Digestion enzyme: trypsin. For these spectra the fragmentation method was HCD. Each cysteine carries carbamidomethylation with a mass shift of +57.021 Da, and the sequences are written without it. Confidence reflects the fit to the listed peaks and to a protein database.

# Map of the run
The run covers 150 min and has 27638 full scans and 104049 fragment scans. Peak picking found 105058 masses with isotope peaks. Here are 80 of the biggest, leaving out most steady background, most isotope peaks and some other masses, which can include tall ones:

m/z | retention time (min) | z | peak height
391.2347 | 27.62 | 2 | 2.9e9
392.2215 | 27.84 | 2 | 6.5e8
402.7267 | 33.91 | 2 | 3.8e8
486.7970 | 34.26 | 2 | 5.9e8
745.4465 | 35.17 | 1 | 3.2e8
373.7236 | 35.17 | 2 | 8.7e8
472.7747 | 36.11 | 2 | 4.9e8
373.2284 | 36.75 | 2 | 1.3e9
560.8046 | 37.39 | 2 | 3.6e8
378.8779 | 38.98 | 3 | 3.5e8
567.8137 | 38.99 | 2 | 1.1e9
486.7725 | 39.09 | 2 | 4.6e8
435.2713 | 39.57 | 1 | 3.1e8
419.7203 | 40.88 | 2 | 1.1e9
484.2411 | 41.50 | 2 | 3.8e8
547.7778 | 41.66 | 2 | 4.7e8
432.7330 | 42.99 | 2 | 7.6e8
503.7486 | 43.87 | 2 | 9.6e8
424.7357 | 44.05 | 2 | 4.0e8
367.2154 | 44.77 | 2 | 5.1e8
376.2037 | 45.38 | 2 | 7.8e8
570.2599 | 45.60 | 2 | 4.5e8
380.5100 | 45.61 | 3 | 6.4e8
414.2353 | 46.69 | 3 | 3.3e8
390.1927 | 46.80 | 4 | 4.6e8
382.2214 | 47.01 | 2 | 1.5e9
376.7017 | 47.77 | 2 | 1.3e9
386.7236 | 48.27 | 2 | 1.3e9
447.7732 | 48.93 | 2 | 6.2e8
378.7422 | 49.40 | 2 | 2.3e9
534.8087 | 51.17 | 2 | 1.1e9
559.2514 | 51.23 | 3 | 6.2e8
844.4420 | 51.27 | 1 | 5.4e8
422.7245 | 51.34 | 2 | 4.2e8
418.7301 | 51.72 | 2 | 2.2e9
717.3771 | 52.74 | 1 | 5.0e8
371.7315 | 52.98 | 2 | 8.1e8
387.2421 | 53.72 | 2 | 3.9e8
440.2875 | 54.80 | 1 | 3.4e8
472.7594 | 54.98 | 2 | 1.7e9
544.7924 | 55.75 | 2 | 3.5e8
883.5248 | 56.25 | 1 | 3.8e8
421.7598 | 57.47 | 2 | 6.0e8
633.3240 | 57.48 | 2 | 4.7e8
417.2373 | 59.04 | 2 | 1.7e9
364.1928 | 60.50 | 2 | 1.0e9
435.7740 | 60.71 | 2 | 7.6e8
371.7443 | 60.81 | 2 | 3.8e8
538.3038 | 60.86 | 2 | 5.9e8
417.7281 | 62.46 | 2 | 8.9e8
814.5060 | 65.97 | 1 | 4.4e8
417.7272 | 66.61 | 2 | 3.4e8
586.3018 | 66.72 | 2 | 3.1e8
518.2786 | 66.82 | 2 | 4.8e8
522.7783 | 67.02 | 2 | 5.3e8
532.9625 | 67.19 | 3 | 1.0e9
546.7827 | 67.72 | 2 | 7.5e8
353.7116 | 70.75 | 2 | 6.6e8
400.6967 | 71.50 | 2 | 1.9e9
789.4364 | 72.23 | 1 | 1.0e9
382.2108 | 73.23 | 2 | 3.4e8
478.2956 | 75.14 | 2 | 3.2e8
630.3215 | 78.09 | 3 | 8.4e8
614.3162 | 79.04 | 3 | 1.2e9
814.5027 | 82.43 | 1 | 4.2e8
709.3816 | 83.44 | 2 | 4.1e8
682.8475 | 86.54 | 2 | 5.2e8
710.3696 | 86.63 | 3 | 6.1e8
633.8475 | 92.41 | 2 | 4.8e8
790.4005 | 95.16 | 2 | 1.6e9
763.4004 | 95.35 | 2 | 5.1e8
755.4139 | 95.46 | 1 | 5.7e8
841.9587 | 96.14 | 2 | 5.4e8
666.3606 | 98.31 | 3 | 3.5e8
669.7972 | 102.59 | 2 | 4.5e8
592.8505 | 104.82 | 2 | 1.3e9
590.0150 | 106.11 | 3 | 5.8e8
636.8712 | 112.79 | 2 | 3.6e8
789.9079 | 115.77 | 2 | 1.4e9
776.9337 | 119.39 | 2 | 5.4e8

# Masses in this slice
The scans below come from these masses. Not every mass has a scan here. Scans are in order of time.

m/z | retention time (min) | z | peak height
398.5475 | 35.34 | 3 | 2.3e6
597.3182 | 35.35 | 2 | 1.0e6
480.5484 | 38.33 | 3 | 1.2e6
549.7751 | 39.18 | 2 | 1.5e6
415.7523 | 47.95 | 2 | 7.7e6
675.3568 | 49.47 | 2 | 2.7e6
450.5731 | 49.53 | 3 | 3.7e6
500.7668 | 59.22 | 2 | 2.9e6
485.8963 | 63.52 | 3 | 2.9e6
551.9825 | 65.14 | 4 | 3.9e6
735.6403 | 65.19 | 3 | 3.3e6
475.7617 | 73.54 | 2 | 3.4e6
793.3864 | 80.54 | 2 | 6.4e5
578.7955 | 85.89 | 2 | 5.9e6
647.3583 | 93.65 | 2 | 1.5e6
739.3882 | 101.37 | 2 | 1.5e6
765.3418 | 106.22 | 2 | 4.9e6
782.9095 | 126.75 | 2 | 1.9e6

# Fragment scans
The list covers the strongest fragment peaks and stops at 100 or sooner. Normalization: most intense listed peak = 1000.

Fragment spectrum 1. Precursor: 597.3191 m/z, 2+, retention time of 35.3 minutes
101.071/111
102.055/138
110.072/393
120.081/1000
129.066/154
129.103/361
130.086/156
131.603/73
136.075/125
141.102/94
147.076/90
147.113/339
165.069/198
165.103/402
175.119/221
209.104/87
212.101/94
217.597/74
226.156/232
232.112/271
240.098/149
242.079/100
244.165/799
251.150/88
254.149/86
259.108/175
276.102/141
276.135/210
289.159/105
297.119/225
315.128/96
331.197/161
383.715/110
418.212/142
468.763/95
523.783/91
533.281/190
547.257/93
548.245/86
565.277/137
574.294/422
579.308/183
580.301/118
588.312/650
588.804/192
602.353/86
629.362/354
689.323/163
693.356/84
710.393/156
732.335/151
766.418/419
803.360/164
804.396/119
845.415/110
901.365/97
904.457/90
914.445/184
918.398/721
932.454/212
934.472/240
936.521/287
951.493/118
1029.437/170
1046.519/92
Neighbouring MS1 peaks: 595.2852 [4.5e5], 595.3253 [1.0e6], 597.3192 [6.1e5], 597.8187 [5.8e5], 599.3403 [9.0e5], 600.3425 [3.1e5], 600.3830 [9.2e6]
Fragment annotation:
ion	m/z
y1	147.113
y2	244.165
y3	331.197
y6	629.362
y7	766.418
y7^2	383.715
y9	936.521
y9^2	468.763
b3	315.128
b5	565.277
y1-18	129.103
y1-17	130.086
y2-18	226.156
y10-18^2	523.783
b2-18	240.098
b3-18	297.119
b5-18	547.257
b5-17	548.245
b7-18	732.335
b8-18	845.415
b9-18	932.454
a1	102.055
p-18^2	588.312
p-17^2	588.804
int(LH)	251.150
Imm-Q	101.071
Imm-H	110.072
Best match: EQGLHGQLSPK - very high

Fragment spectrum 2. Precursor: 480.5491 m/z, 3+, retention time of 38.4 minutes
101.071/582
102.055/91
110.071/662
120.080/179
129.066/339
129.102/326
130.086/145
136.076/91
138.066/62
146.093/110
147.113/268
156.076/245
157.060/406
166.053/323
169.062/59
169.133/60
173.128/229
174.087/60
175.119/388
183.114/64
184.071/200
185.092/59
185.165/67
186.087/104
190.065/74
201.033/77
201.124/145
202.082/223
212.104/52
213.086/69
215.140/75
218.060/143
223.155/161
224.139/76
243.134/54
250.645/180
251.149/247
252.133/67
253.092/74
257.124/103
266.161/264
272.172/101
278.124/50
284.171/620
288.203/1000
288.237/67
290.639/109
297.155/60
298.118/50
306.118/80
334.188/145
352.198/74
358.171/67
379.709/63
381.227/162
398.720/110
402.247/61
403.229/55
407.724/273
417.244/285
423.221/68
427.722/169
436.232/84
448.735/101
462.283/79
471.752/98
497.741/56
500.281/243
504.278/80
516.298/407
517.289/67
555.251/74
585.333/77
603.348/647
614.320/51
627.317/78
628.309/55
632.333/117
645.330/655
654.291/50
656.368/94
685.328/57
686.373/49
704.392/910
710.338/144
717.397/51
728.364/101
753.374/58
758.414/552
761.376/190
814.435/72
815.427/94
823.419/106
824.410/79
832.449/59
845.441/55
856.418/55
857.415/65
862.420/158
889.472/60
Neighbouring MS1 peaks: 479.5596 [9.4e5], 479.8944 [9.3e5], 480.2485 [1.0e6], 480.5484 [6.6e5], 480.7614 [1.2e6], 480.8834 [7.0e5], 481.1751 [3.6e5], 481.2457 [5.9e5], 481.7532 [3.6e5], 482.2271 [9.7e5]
Fragment annotation:
ion	m/z
y1	175.119
y2	288.203
y3	403.229
y4	500.281
y4^2	250.645
y5	614.320
y6	728.364
y7	857.415
y8^2	497.741
y9^2	555.251
b2	218.060
a2	190.065
Imm-E	102.055
Imm-H	110.071
Best match: GCIDHENNPDLR - very high

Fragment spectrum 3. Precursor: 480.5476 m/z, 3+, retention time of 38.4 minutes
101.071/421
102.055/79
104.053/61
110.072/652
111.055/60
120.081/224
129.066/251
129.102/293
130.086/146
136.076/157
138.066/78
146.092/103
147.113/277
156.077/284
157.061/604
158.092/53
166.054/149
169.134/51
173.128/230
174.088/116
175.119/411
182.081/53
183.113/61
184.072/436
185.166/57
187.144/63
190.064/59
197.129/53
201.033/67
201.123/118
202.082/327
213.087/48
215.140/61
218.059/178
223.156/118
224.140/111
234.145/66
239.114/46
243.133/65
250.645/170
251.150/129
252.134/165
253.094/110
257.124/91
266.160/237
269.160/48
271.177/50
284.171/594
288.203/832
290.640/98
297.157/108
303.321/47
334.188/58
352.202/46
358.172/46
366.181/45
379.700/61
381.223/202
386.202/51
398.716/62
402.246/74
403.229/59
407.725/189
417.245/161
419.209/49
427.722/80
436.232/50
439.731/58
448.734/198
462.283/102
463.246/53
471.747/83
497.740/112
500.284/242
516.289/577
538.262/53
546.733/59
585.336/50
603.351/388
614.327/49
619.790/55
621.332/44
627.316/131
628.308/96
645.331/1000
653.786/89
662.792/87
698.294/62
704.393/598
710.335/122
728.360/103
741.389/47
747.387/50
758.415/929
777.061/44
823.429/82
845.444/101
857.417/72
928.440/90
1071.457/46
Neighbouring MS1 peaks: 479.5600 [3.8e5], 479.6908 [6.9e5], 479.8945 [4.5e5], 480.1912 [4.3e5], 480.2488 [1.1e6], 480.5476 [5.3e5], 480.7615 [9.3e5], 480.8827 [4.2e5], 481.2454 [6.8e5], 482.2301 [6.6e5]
Same precursor as scan 2 and at about the same time. Shared peaks include that scan's y1, y2, y3, y4, y4^2, y5, y7 and y8^2.
Fragment annotation:
ion	m/z
y1	175.119
y2	288.203
y3	403.229
y4	500.284
y4^2	250.645
y5	614.327
y7	857.417
y8^2	497.740
b2	218.059
y1-17	158.092
y2-17	271.177
y3-17	386.202
y9-17^2	546.733
a2	190.064
Imm-E	102.055
Imm-H	110.072
Best match: GCIDHENNPDLR - very high

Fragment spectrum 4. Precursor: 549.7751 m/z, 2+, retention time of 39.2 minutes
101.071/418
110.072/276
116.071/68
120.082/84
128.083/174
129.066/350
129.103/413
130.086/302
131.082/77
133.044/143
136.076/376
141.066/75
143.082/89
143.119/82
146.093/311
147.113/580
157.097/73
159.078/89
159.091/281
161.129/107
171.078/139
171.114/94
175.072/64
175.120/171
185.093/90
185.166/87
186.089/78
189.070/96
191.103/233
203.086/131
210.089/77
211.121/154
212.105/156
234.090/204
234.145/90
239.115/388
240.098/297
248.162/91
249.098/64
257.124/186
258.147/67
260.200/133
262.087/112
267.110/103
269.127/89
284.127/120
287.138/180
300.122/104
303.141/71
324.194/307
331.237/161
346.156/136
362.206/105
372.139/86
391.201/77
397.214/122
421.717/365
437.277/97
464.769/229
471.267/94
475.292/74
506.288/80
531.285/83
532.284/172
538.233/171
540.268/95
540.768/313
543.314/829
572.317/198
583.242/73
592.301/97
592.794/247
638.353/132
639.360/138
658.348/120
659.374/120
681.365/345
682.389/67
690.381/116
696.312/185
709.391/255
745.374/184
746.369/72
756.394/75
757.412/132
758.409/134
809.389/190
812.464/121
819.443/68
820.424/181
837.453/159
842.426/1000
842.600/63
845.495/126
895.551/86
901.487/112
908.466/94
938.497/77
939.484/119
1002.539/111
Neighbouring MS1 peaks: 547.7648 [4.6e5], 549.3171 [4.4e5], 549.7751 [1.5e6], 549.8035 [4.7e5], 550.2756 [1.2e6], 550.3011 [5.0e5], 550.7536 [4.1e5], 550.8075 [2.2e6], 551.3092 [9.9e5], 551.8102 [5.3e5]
Fragment annotation:
ion	m/z
y1	147.113
y2	260.200
y3	331.237
y5	543.314
y6	658.348
y7	745.374
y8	842.426
y8^2	421.717
b2	257.124
y1-18	129.103
y1-17	130.086
b2-18	239.115
b2-17	240.098
a1	101.071
p-18^2	540.768
int(PDA)	284.127
Best match: QQPSDPDALK - very high
Probable second peptide in the scan: CTQAYLNTK (2+, m/z 549.76): y2 248.162, b2 262.087, y3 362.206, y4 475.292, y5 638.353, y6 709.391, y7 837.453, y8 938.497

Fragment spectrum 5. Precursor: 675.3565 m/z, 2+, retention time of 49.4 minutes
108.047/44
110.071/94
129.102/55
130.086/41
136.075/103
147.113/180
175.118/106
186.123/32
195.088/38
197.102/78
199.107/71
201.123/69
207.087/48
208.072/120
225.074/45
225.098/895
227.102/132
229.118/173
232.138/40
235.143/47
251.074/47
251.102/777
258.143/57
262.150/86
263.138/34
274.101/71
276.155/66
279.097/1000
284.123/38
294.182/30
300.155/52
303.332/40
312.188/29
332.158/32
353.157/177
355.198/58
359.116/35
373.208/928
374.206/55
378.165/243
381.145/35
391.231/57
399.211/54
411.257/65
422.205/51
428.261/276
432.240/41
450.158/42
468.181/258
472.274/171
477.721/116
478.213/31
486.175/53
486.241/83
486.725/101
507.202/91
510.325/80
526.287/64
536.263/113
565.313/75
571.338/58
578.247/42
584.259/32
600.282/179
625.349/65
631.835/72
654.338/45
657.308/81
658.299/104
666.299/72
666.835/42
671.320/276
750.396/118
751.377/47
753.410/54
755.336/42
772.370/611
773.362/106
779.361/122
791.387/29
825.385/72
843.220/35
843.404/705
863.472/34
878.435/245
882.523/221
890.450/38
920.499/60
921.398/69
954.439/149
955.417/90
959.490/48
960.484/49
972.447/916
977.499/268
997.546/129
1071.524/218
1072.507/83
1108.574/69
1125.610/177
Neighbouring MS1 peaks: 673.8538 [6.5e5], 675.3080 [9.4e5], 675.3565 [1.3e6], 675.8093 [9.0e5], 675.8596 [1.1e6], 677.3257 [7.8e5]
Fragment annotation:
ion	m/z
y1	147.113
y2	276.155
y3	373.208
y4	472.274
y5	571.338
y8	882.523
y9	997.546
y10	1125.610
y11^2	631.835
b2	225.098
b3	353.157
b4	468.181
b7	779.361
b8	878.435
b9	977.499
y1-18	129.102
y1-17	130.086
y2-18	258.143
y3-18	355.198
y10-17	1108.574
b2-18	207.087
b9-18	959.490
b9-17	960.484
a2	197.102
p-17^2	666.835
int(PTI-18)	294.182
int(PTI)	312.188
int(PTIV)	411.257
int(PTIVV)	510.325
Imm-H	110.071
Best match: SHQDPTIVVPEK - very high

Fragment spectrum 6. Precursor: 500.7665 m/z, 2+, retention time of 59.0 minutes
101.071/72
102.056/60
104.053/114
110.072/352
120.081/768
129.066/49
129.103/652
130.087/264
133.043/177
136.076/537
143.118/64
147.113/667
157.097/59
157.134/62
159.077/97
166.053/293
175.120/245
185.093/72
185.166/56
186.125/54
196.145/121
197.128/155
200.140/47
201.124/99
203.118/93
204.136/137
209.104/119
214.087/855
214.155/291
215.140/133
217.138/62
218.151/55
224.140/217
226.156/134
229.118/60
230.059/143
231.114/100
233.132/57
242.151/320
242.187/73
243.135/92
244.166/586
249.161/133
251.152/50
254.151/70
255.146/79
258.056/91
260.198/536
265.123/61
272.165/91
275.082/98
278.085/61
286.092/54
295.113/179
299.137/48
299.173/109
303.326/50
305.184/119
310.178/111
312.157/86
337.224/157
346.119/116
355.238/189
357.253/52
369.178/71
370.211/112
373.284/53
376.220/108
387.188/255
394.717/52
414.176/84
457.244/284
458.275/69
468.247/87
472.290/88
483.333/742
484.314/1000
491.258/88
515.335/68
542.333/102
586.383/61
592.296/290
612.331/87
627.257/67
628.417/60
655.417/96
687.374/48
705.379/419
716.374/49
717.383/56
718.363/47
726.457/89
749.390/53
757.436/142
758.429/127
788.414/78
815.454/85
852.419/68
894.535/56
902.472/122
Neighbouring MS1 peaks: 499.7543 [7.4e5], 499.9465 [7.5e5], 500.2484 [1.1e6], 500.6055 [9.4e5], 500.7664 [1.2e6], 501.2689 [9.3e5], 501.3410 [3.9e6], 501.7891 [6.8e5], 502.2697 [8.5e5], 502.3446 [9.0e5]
Fragment annotation:
ion	m/z
y1	147.113
y2	244.166
y3	357.253
y5	542.333
y6	655.417
y7	726.457
b2	275.082
b3	346.119
y1-18	129.103
y1-17	130.087
y2-18	226.156
b2-17	258.056
b6-17	627.257
a1	133.043
Best match: CNALNALPK - moderate

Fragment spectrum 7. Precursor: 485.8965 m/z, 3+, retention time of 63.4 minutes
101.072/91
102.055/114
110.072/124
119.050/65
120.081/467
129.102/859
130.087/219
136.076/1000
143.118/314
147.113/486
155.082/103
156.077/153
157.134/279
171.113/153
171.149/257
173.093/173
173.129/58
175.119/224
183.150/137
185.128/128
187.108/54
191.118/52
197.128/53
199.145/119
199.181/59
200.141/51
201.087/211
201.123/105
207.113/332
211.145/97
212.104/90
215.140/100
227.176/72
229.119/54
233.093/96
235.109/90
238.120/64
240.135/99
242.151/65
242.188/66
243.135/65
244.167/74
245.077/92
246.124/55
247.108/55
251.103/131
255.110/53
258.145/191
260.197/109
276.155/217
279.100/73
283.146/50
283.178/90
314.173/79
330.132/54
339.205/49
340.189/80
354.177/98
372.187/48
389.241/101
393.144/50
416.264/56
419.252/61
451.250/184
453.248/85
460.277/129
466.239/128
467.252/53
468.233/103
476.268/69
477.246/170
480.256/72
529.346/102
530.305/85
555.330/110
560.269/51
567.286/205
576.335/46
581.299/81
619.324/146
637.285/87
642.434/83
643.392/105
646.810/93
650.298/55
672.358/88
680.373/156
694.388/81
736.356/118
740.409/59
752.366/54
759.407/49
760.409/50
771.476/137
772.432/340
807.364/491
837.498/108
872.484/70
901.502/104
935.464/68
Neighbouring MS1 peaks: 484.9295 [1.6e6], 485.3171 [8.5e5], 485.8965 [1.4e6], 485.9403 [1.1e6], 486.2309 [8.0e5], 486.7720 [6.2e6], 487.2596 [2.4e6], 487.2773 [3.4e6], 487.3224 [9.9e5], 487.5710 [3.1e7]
Fragment annotation:
ion	m/z
y1	175.119
y4	466.239
y7	807.364
y8	935.464
y8^2	468.233
y11^2	646.810
b2	279.100
a2	251.103
Imm-E	102.055
Imm-F	120.081
Imm-Y	136.076
Best match: YDEIKPEDFGSR - very high

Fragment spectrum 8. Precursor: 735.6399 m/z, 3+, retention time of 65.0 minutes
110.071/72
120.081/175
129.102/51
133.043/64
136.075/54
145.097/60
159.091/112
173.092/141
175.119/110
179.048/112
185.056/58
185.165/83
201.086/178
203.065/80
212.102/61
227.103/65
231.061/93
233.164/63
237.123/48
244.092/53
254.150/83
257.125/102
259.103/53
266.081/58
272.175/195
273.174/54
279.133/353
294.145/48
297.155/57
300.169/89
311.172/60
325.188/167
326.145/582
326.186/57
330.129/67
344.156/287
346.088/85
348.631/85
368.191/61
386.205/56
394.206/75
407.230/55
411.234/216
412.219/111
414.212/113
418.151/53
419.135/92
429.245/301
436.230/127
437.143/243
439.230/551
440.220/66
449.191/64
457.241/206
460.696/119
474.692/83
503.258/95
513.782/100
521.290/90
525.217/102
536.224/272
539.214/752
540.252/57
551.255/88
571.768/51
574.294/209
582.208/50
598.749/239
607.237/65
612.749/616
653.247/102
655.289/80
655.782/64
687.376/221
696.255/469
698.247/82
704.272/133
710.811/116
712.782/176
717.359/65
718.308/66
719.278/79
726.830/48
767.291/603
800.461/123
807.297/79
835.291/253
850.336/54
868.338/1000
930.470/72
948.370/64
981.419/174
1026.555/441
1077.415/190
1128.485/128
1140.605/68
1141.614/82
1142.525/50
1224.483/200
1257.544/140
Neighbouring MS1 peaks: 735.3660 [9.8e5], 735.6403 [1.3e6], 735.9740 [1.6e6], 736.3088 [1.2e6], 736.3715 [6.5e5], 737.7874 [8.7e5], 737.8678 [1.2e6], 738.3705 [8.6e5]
Fragment annotation:
ion	m/z
y1	175.119
y3	449.191
y4	536.224
y5	696.255
y5^2	348.631
y6	767.291
y7	868.338
y8	981.419
y9	1128.485
y10	1257.544
b2	231.061
b3	346.088
b7	835.291
b7^2	418.151
b8	948.370
b8^2	474.692
b9	1077.415
b9^2	539.214
b10	1224.483
b10^2	612.749
y7-18	850.336
b12-18^2	710.811
a2	203.065
a7	807.297
int(TA-28)	145.097
int(TA)	173.092
Imm-H	110.071
Imm-F	120.081
Imm-C(cam)	133.043
Best match: DDDTNHHIEFITACSNCR - very high

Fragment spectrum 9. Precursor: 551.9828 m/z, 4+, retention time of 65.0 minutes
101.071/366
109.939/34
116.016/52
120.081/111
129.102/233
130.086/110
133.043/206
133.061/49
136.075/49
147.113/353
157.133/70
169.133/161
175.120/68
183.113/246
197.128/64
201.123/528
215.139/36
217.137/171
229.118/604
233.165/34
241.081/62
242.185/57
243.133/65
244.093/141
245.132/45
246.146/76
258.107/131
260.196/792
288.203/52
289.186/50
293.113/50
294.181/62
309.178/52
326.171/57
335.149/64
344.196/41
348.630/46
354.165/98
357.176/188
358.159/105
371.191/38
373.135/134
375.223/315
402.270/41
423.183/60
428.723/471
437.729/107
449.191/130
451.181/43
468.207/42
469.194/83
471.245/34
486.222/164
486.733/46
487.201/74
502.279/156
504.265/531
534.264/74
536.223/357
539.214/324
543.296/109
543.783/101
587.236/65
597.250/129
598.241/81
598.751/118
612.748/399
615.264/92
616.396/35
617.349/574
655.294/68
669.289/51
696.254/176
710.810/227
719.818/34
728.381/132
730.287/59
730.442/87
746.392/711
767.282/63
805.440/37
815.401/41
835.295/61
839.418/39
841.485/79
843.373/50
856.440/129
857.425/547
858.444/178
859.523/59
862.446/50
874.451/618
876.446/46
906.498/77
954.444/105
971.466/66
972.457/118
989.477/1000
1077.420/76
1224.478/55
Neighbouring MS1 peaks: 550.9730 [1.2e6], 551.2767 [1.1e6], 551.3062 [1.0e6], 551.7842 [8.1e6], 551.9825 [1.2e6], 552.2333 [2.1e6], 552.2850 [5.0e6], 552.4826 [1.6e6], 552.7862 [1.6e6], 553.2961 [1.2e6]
The same neutral mass as scan 8, at another charge and at about the same time. The peaks in common include scan 8's b9^2, b10, b10^2, y1, y3, y4, y5 and y5^2.
Fragment annotation:
ion	m/z
y1	175.120
y2	335.149
y3	449.191
y4	536.223
y5	696.254
y5^2	348.630
b7	835.295
b9	1077.420
b9^2	539.214
b10	1224.478
b10^2	612.748
b11^2	669.289
b12^2	719.818
b12-18^2	710.810
Imm-F	120.081
Imm-C(cam)	133.043
Best match: DDDTNHHIEFITACSNCR - high
Probable second peptide in the scan: LDQEIEDLK (2+, m/z 551.78): y1 147.113, b2 229.118, y2 260.196, b3 357.176, y3 375.223, y4 504.265, y5 617.349, y6 746.392, b7 843.373, y7 874.451, y8 989.477

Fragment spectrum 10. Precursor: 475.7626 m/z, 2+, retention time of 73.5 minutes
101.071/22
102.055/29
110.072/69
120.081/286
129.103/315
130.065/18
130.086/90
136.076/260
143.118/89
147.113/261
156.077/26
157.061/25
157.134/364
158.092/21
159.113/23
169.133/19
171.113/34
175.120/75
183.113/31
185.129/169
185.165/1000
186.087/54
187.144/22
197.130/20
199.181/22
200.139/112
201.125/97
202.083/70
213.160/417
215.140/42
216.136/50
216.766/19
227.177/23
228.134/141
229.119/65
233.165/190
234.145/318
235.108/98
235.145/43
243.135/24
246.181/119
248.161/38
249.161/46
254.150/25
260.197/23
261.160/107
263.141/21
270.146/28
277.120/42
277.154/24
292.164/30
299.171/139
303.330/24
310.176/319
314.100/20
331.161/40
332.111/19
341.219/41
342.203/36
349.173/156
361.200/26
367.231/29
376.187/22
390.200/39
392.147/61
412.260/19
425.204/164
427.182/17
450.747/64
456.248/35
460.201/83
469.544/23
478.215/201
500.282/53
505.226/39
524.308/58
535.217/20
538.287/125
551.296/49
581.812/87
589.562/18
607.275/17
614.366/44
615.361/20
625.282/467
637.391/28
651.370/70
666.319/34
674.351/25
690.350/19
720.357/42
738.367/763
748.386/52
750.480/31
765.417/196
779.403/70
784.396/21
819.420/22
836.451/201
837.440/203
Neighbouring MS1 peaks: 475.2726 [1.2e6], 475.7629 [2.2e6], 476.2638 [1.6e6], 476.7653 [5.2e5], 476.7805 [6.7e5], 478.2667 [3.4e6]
Fragment annotation:
ion	m/z
y1	147.113
y2	234.145
y3	349.173
y4	478.215
y5	625.282
y6	738.367
y7	837.440
b2	213.160
y1-18	129.103
y1-17	130.086
y2-18	216.136
y3-18	331.161
y4-18	460.201
y5-18	607.275
y6-18	720.357
y7-18	819.420
a2	185.165
int(IF-28)	233.165
int(IF)	261.160
int(FE)	277.120
int(EDS-18)	314.100
int(EDS)	332.111
int(IFE)	390.200
int(FED)	392.147
int(IFED)	505.226
Imm-E	102.055
Imm-F	120.081
Best match: LVIFEDSK - very high

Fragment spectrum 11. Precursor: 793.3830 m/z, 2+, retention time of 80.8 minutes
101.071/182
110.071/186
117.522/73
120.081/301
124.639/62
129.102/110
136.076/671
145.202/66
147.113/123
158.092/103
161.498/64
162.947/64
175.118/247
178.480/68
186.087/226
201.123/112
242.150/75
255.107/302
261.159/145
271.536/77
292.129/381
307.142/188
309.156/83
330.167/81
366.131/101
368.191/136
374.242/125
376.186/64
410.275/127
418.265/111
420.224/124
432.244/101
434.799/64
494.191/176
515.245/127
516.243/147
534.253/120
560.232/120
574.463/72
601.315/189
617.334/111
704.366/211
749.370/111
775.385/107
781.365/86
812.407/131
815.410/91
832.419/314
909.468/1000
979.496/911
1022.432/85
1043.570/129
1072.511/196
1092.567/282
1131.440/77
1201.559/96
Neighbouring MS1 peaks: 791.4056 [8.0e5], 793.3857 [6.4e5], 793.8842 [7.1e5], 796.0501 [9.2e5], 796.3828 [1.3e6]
Fragment annotation:
ion	m/z
y1	175.118
y5	617.334
y6	704.366
y7	832.419
y8	979.496
y9	1092.567
b3	366.131
b4	494.191
y1-17	158.092
y7-17	815.410
Imm-Q	101.071
Imm-F	120.081
Imm-Y	136.076
Best match: SDYQIFQSTNNIR - very high
Probable second peptide in the scan: NASIEYPPNPDELK (2+, m/z 793.89): y1 147.113, b2 186.087, b5 515.245, y5 601.315, y7 812.407, y8 909.468

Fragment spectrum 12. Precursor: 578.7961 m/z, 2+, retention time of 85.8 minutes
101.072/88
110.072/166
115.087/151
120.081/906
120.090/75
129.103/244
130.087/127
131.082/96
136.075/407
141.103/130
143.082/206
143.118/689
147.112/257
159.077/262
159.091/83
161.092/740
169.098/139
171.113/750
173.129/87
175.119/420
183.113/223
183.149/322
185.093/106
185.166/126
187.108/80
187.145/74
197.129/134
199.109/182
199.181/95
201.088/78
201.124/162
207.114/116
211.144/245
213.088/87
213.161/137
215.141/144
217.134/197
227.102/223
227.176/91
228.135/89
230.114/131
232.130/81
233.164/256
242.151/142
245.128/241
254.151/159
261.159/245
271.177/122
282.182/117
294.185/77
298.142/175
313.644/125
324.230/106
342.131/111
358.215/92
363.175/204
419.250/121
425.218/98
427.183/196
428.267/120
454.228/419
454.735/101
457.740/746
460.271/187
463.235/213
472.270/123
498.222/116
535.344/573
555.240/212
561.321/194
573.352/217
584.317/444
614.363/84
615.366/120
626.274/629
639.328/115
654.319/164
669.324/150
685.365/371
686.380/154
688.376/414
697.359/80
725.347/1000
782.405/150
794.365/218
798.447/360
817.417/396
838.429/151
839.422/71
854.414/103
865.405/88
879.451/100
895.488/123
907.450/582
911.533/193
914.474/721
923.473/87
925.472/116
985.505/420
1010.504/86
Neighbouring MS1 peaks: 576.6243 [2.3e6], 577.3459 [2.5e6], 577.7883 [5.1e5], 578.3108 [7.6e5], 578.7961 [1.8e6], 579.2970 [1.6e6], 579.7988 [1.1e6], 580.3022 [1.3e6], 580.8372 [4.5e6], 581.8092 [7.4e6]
Fragment annotation:
ion	m/z
y2	161.092
y3	232.130
b2	169.098
b3	298.142
b5	498.222
b6	626.274
b7	725.347
b8	838.429
b9	925.472
y2-18	143.082
b9-18	907.450
a2	141.103
a7	697.359
Imm-Q	101.072
Best match: APEAEQVLSAAA - very high

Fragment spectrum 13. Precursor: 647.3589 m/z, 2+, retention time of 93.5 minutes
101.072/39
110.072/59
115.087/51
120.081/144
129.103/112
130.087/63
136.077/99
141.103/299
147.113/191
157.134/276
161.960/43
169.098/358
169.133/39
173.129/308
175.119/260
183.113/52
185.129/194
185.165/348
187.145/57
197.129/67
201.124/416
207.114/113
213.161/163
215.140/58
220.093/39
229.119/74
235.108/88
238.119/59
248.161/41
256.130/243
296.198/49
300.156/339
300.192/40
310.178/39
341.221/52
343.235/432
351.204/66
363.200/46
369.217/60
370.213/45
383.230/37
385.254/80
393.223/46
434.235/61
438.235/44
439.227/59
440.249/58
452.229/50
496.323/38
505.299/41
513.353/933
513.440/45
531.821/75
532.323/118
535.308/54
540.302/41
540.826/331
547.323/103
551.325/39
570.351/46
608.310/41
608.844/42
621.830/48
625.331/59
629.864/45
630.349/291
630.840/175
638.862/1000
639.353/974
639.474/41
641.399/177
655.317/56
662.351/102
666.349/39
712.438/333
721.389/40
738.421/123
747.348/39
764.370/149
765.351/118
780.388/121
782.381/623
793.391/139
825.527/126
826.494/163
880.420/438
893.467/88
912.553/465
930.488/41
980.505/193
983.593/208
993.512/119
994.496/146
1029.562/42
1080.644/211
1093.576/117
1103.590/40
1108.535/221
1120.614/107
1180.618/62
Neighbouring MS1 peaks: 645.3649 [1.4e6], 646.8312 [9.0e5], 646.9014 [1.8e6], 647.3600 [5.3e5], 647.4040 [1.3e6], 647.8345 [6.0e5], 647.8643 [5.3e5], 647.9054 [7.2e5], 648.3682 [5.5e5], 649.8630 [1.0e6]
Fragment annotation:
ion	m/z
y1	147.113
y2	310.178
y3	438.235
y4	551.325
y5	666.349
y6	780.388
y7	893.467
y8	980.505
y9	1093.576
y10	1180.618
b2	201.124
y1-18	129.103
y1-17	130.087
b2-18	183.113
b3-18	296.198
b4-18	383.230
a2	173.129
Imm-Q	101.072
Imm-Y	136.077
Best match: LSLSINDIQYK - high

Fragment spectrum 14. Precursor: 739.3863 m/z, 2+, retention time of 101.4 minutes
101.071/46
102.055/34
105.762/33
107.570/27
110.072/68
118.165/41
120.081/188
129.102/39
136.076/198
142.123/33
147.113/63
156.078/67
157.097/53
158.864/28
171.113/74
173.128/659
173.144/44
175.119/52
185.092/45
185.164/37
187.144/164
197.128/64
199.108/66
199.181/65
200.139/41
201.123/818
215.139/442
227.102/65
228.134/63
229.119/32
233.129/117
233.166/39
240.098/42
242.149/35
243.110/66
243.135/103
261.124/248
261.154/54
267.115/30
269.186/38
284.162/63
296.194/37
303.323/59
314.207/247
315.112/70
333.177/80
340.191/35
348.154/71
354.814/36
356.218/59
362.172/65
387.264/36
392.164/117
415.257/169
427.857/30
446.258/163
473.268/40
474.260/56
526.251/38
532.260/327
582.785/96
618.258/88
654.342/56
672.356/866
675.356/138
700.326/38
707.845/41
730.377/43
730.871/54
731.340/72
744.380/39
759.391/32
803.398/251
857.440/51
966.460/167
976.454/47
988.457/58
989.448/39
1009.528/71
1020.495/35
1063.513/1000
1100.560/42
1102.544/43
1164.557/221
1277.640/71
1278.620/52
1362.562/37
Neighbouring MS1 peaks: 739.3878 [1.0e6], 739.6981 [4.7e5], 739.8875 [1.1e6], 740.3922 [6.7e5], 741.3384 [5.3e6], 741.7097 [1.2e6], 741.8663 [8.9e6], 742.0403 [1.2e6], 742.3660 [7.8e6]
Fragment annotation:
ion	m/z
y1	147.113
y3	333.177
y4	446.258
y6	672.356
y7	803.398
y8	966.460
y9	1063.513
y9^2	532.260
y10	1164.557
y10^2	582.785
y11	1277.640
b2	201.123
b3	314.207
b4	415.257
y1-18	129.102
y6-18	654.342
b3-18	296.194
a2	173.128
p-18^2	730.377
p-17^2	730.871
int(IG)	171.113
int(IT-28)	187.144
int(IT-18)	197.128
int(TP)	199.108
int(IT)	215.139
int(PE)	227.102
int(PY-28)	233.129
int(EI)	243.135
int(PY)	261.124
int(TPY)	362.172
int(PYM)	392.164
int(PEIGE)	526.251
int(PYMPE)	618.258
int(PYMPEI)	731.340
Imm-E	102.055
Imm-Y	136.076
Best match: SIITPYMPEIGEK - very high

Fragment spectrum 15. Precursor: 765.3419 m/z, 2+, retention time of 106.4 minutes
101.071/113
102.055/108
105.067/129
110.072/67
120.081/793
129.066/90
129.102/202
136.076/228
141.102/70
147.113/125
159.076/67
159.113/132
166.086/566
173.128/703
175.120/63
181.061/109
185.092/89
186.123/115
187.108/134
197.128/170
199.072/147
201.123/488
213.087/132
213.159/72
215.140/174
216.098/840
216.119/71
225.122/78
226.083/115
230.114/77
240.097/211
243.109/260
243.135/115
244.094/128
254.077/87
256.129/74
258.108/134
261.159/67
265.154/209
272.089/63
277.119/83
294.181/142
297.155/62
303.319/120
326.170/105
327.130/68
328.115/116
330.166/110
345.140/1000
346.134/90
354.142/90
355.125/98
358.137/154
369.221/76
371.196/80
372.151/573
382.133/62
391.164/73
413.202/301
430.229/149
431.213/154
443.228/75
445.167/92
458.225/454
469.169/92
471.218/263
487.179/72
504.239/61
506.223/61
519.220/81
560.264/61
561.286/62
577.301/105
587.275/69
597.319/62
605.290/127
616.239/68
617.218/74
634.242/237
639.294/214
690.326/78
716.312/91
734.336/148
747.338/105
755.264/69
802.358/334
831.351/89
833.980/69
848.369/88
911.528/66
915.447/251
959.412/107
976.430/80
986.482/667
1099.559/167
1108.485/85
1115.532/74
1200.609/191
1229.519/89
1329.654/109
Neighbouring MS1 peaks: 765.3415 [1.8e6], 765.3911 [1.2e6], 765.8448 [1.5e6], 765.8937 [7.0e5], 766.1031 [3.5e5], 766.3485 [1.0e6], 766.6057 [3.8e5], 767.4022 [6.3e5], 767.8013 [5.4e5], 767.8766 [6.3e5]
Fragment annotation:
ion	m/z
y1	166.086
y2	265.154
b2	216.098
b3	345.140
b4	458.225
b5	605.290
b6	734.336
b7	848.369
b8	976.430
b2-17	199.072
b3-18	327.130
b3-17	328.115
b5-18	587.275
b7-17	831.351
b8-17	959.412
a4	430.229
a5	577.301
int(ENQ-18)	354.142
int(NQD)	358.137
int(ENQ)	372.151
int(FEN)	391.164
int(NQDS)	445.167
int(ENQD)	487.179
int(FENQ)	519.220
Imm-Q	101.071
Imm-E	102.055
Imm-F	120.081
Best match: SQEIFENQDSSVF - very high

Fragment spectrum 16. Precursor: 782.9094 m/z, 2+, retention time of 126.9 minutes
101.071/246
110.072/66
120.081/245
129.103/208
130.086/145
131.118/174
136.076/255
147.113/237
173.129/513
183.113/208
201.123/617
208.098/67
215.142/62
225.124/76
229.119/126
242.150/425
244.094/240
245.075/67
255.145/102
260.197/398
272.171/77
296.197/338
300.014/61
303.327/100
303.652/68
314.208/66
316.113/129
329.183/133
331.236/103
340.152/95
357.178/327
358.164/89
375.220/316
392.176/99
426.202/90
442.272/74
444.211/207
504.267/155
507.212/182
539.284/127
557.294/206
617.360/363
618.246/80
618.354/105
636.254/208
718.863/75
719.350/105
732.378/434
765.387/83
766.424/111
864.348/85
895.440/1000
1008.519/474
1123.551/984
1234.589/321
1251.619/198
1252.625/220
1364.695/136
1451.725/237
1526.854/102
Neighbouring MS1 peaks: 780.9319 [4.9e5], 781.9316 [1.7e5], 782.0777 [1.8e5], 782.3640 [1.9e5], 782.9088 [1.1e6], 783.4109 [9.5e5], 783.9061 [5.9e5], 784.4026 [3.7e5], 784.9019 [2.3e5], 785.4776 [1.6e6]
Fragment annotation:
ion	m/z
y1	147.113
y2	260.197
y3	375.220
y4	504.267
y6	732.378
y7	895.440
y8	1008.519
y9	1123.551
y10	1251.619
y11	1364.695
y12	1451.725
b2	201.123
b3	314.208
b4	442.272
b5	557.294
y1-18	129.103
y1-17	130.086
y10-17	1234.589
b2-18	183.113
b3-18	296.197
b5-18	539.284
a2	173.129
int(DI)	229.119
int(LQ)	242.150
int(QD)	244.094
int(ED)	245.075
int(SLQ)	329.183
int(DLE-18)	340.152
int(LQD)	357.178
int(DLE)	358.164
int(SLQD)	444.211
int(DIYD)	507.212
Imm-Q	101.071
Imm-Y	136.076
y10 M+1	1252.625
Best match: ISLQDIYDLEDLK - very high

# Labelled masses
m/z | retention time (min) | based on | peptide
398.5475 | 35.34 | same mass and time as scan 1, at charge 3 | EQGLHGQLSPK
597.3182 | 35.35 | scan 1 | EQGLHGQLSPK
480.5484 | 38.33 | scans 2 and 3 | GCIDHENNPDLR
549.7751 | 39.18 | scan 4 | QQPSDPDALK
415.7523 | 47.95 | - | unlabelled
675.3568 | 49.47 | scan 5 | SHQDPTIVVPEK
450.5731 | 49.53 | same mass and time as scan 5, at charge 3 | SHQDPTIVVPEK
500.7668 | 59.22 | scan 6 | CNALNALPK (uncertain)
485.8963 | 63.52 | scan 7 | YDEIKPEDFGSR
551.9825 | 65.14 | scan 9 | DDDTNHHIEFITACSNCR
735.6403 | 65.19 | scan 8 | DDDTNHHIEFITACSNCR
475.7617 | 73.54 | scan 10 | LVIFEDSK
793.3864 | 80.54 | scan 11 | SDYQIFQSTNNIR
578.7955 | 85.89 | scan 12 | APEAEQVLSAAA
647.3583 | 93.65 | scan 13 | LSLSINDIQYK
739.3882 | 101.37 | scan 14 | SIITPYMPEIGEK
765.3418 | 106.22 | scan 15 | SQEIFENQDSSVF
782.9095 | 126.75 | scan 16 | ISLQDIYDLEDLK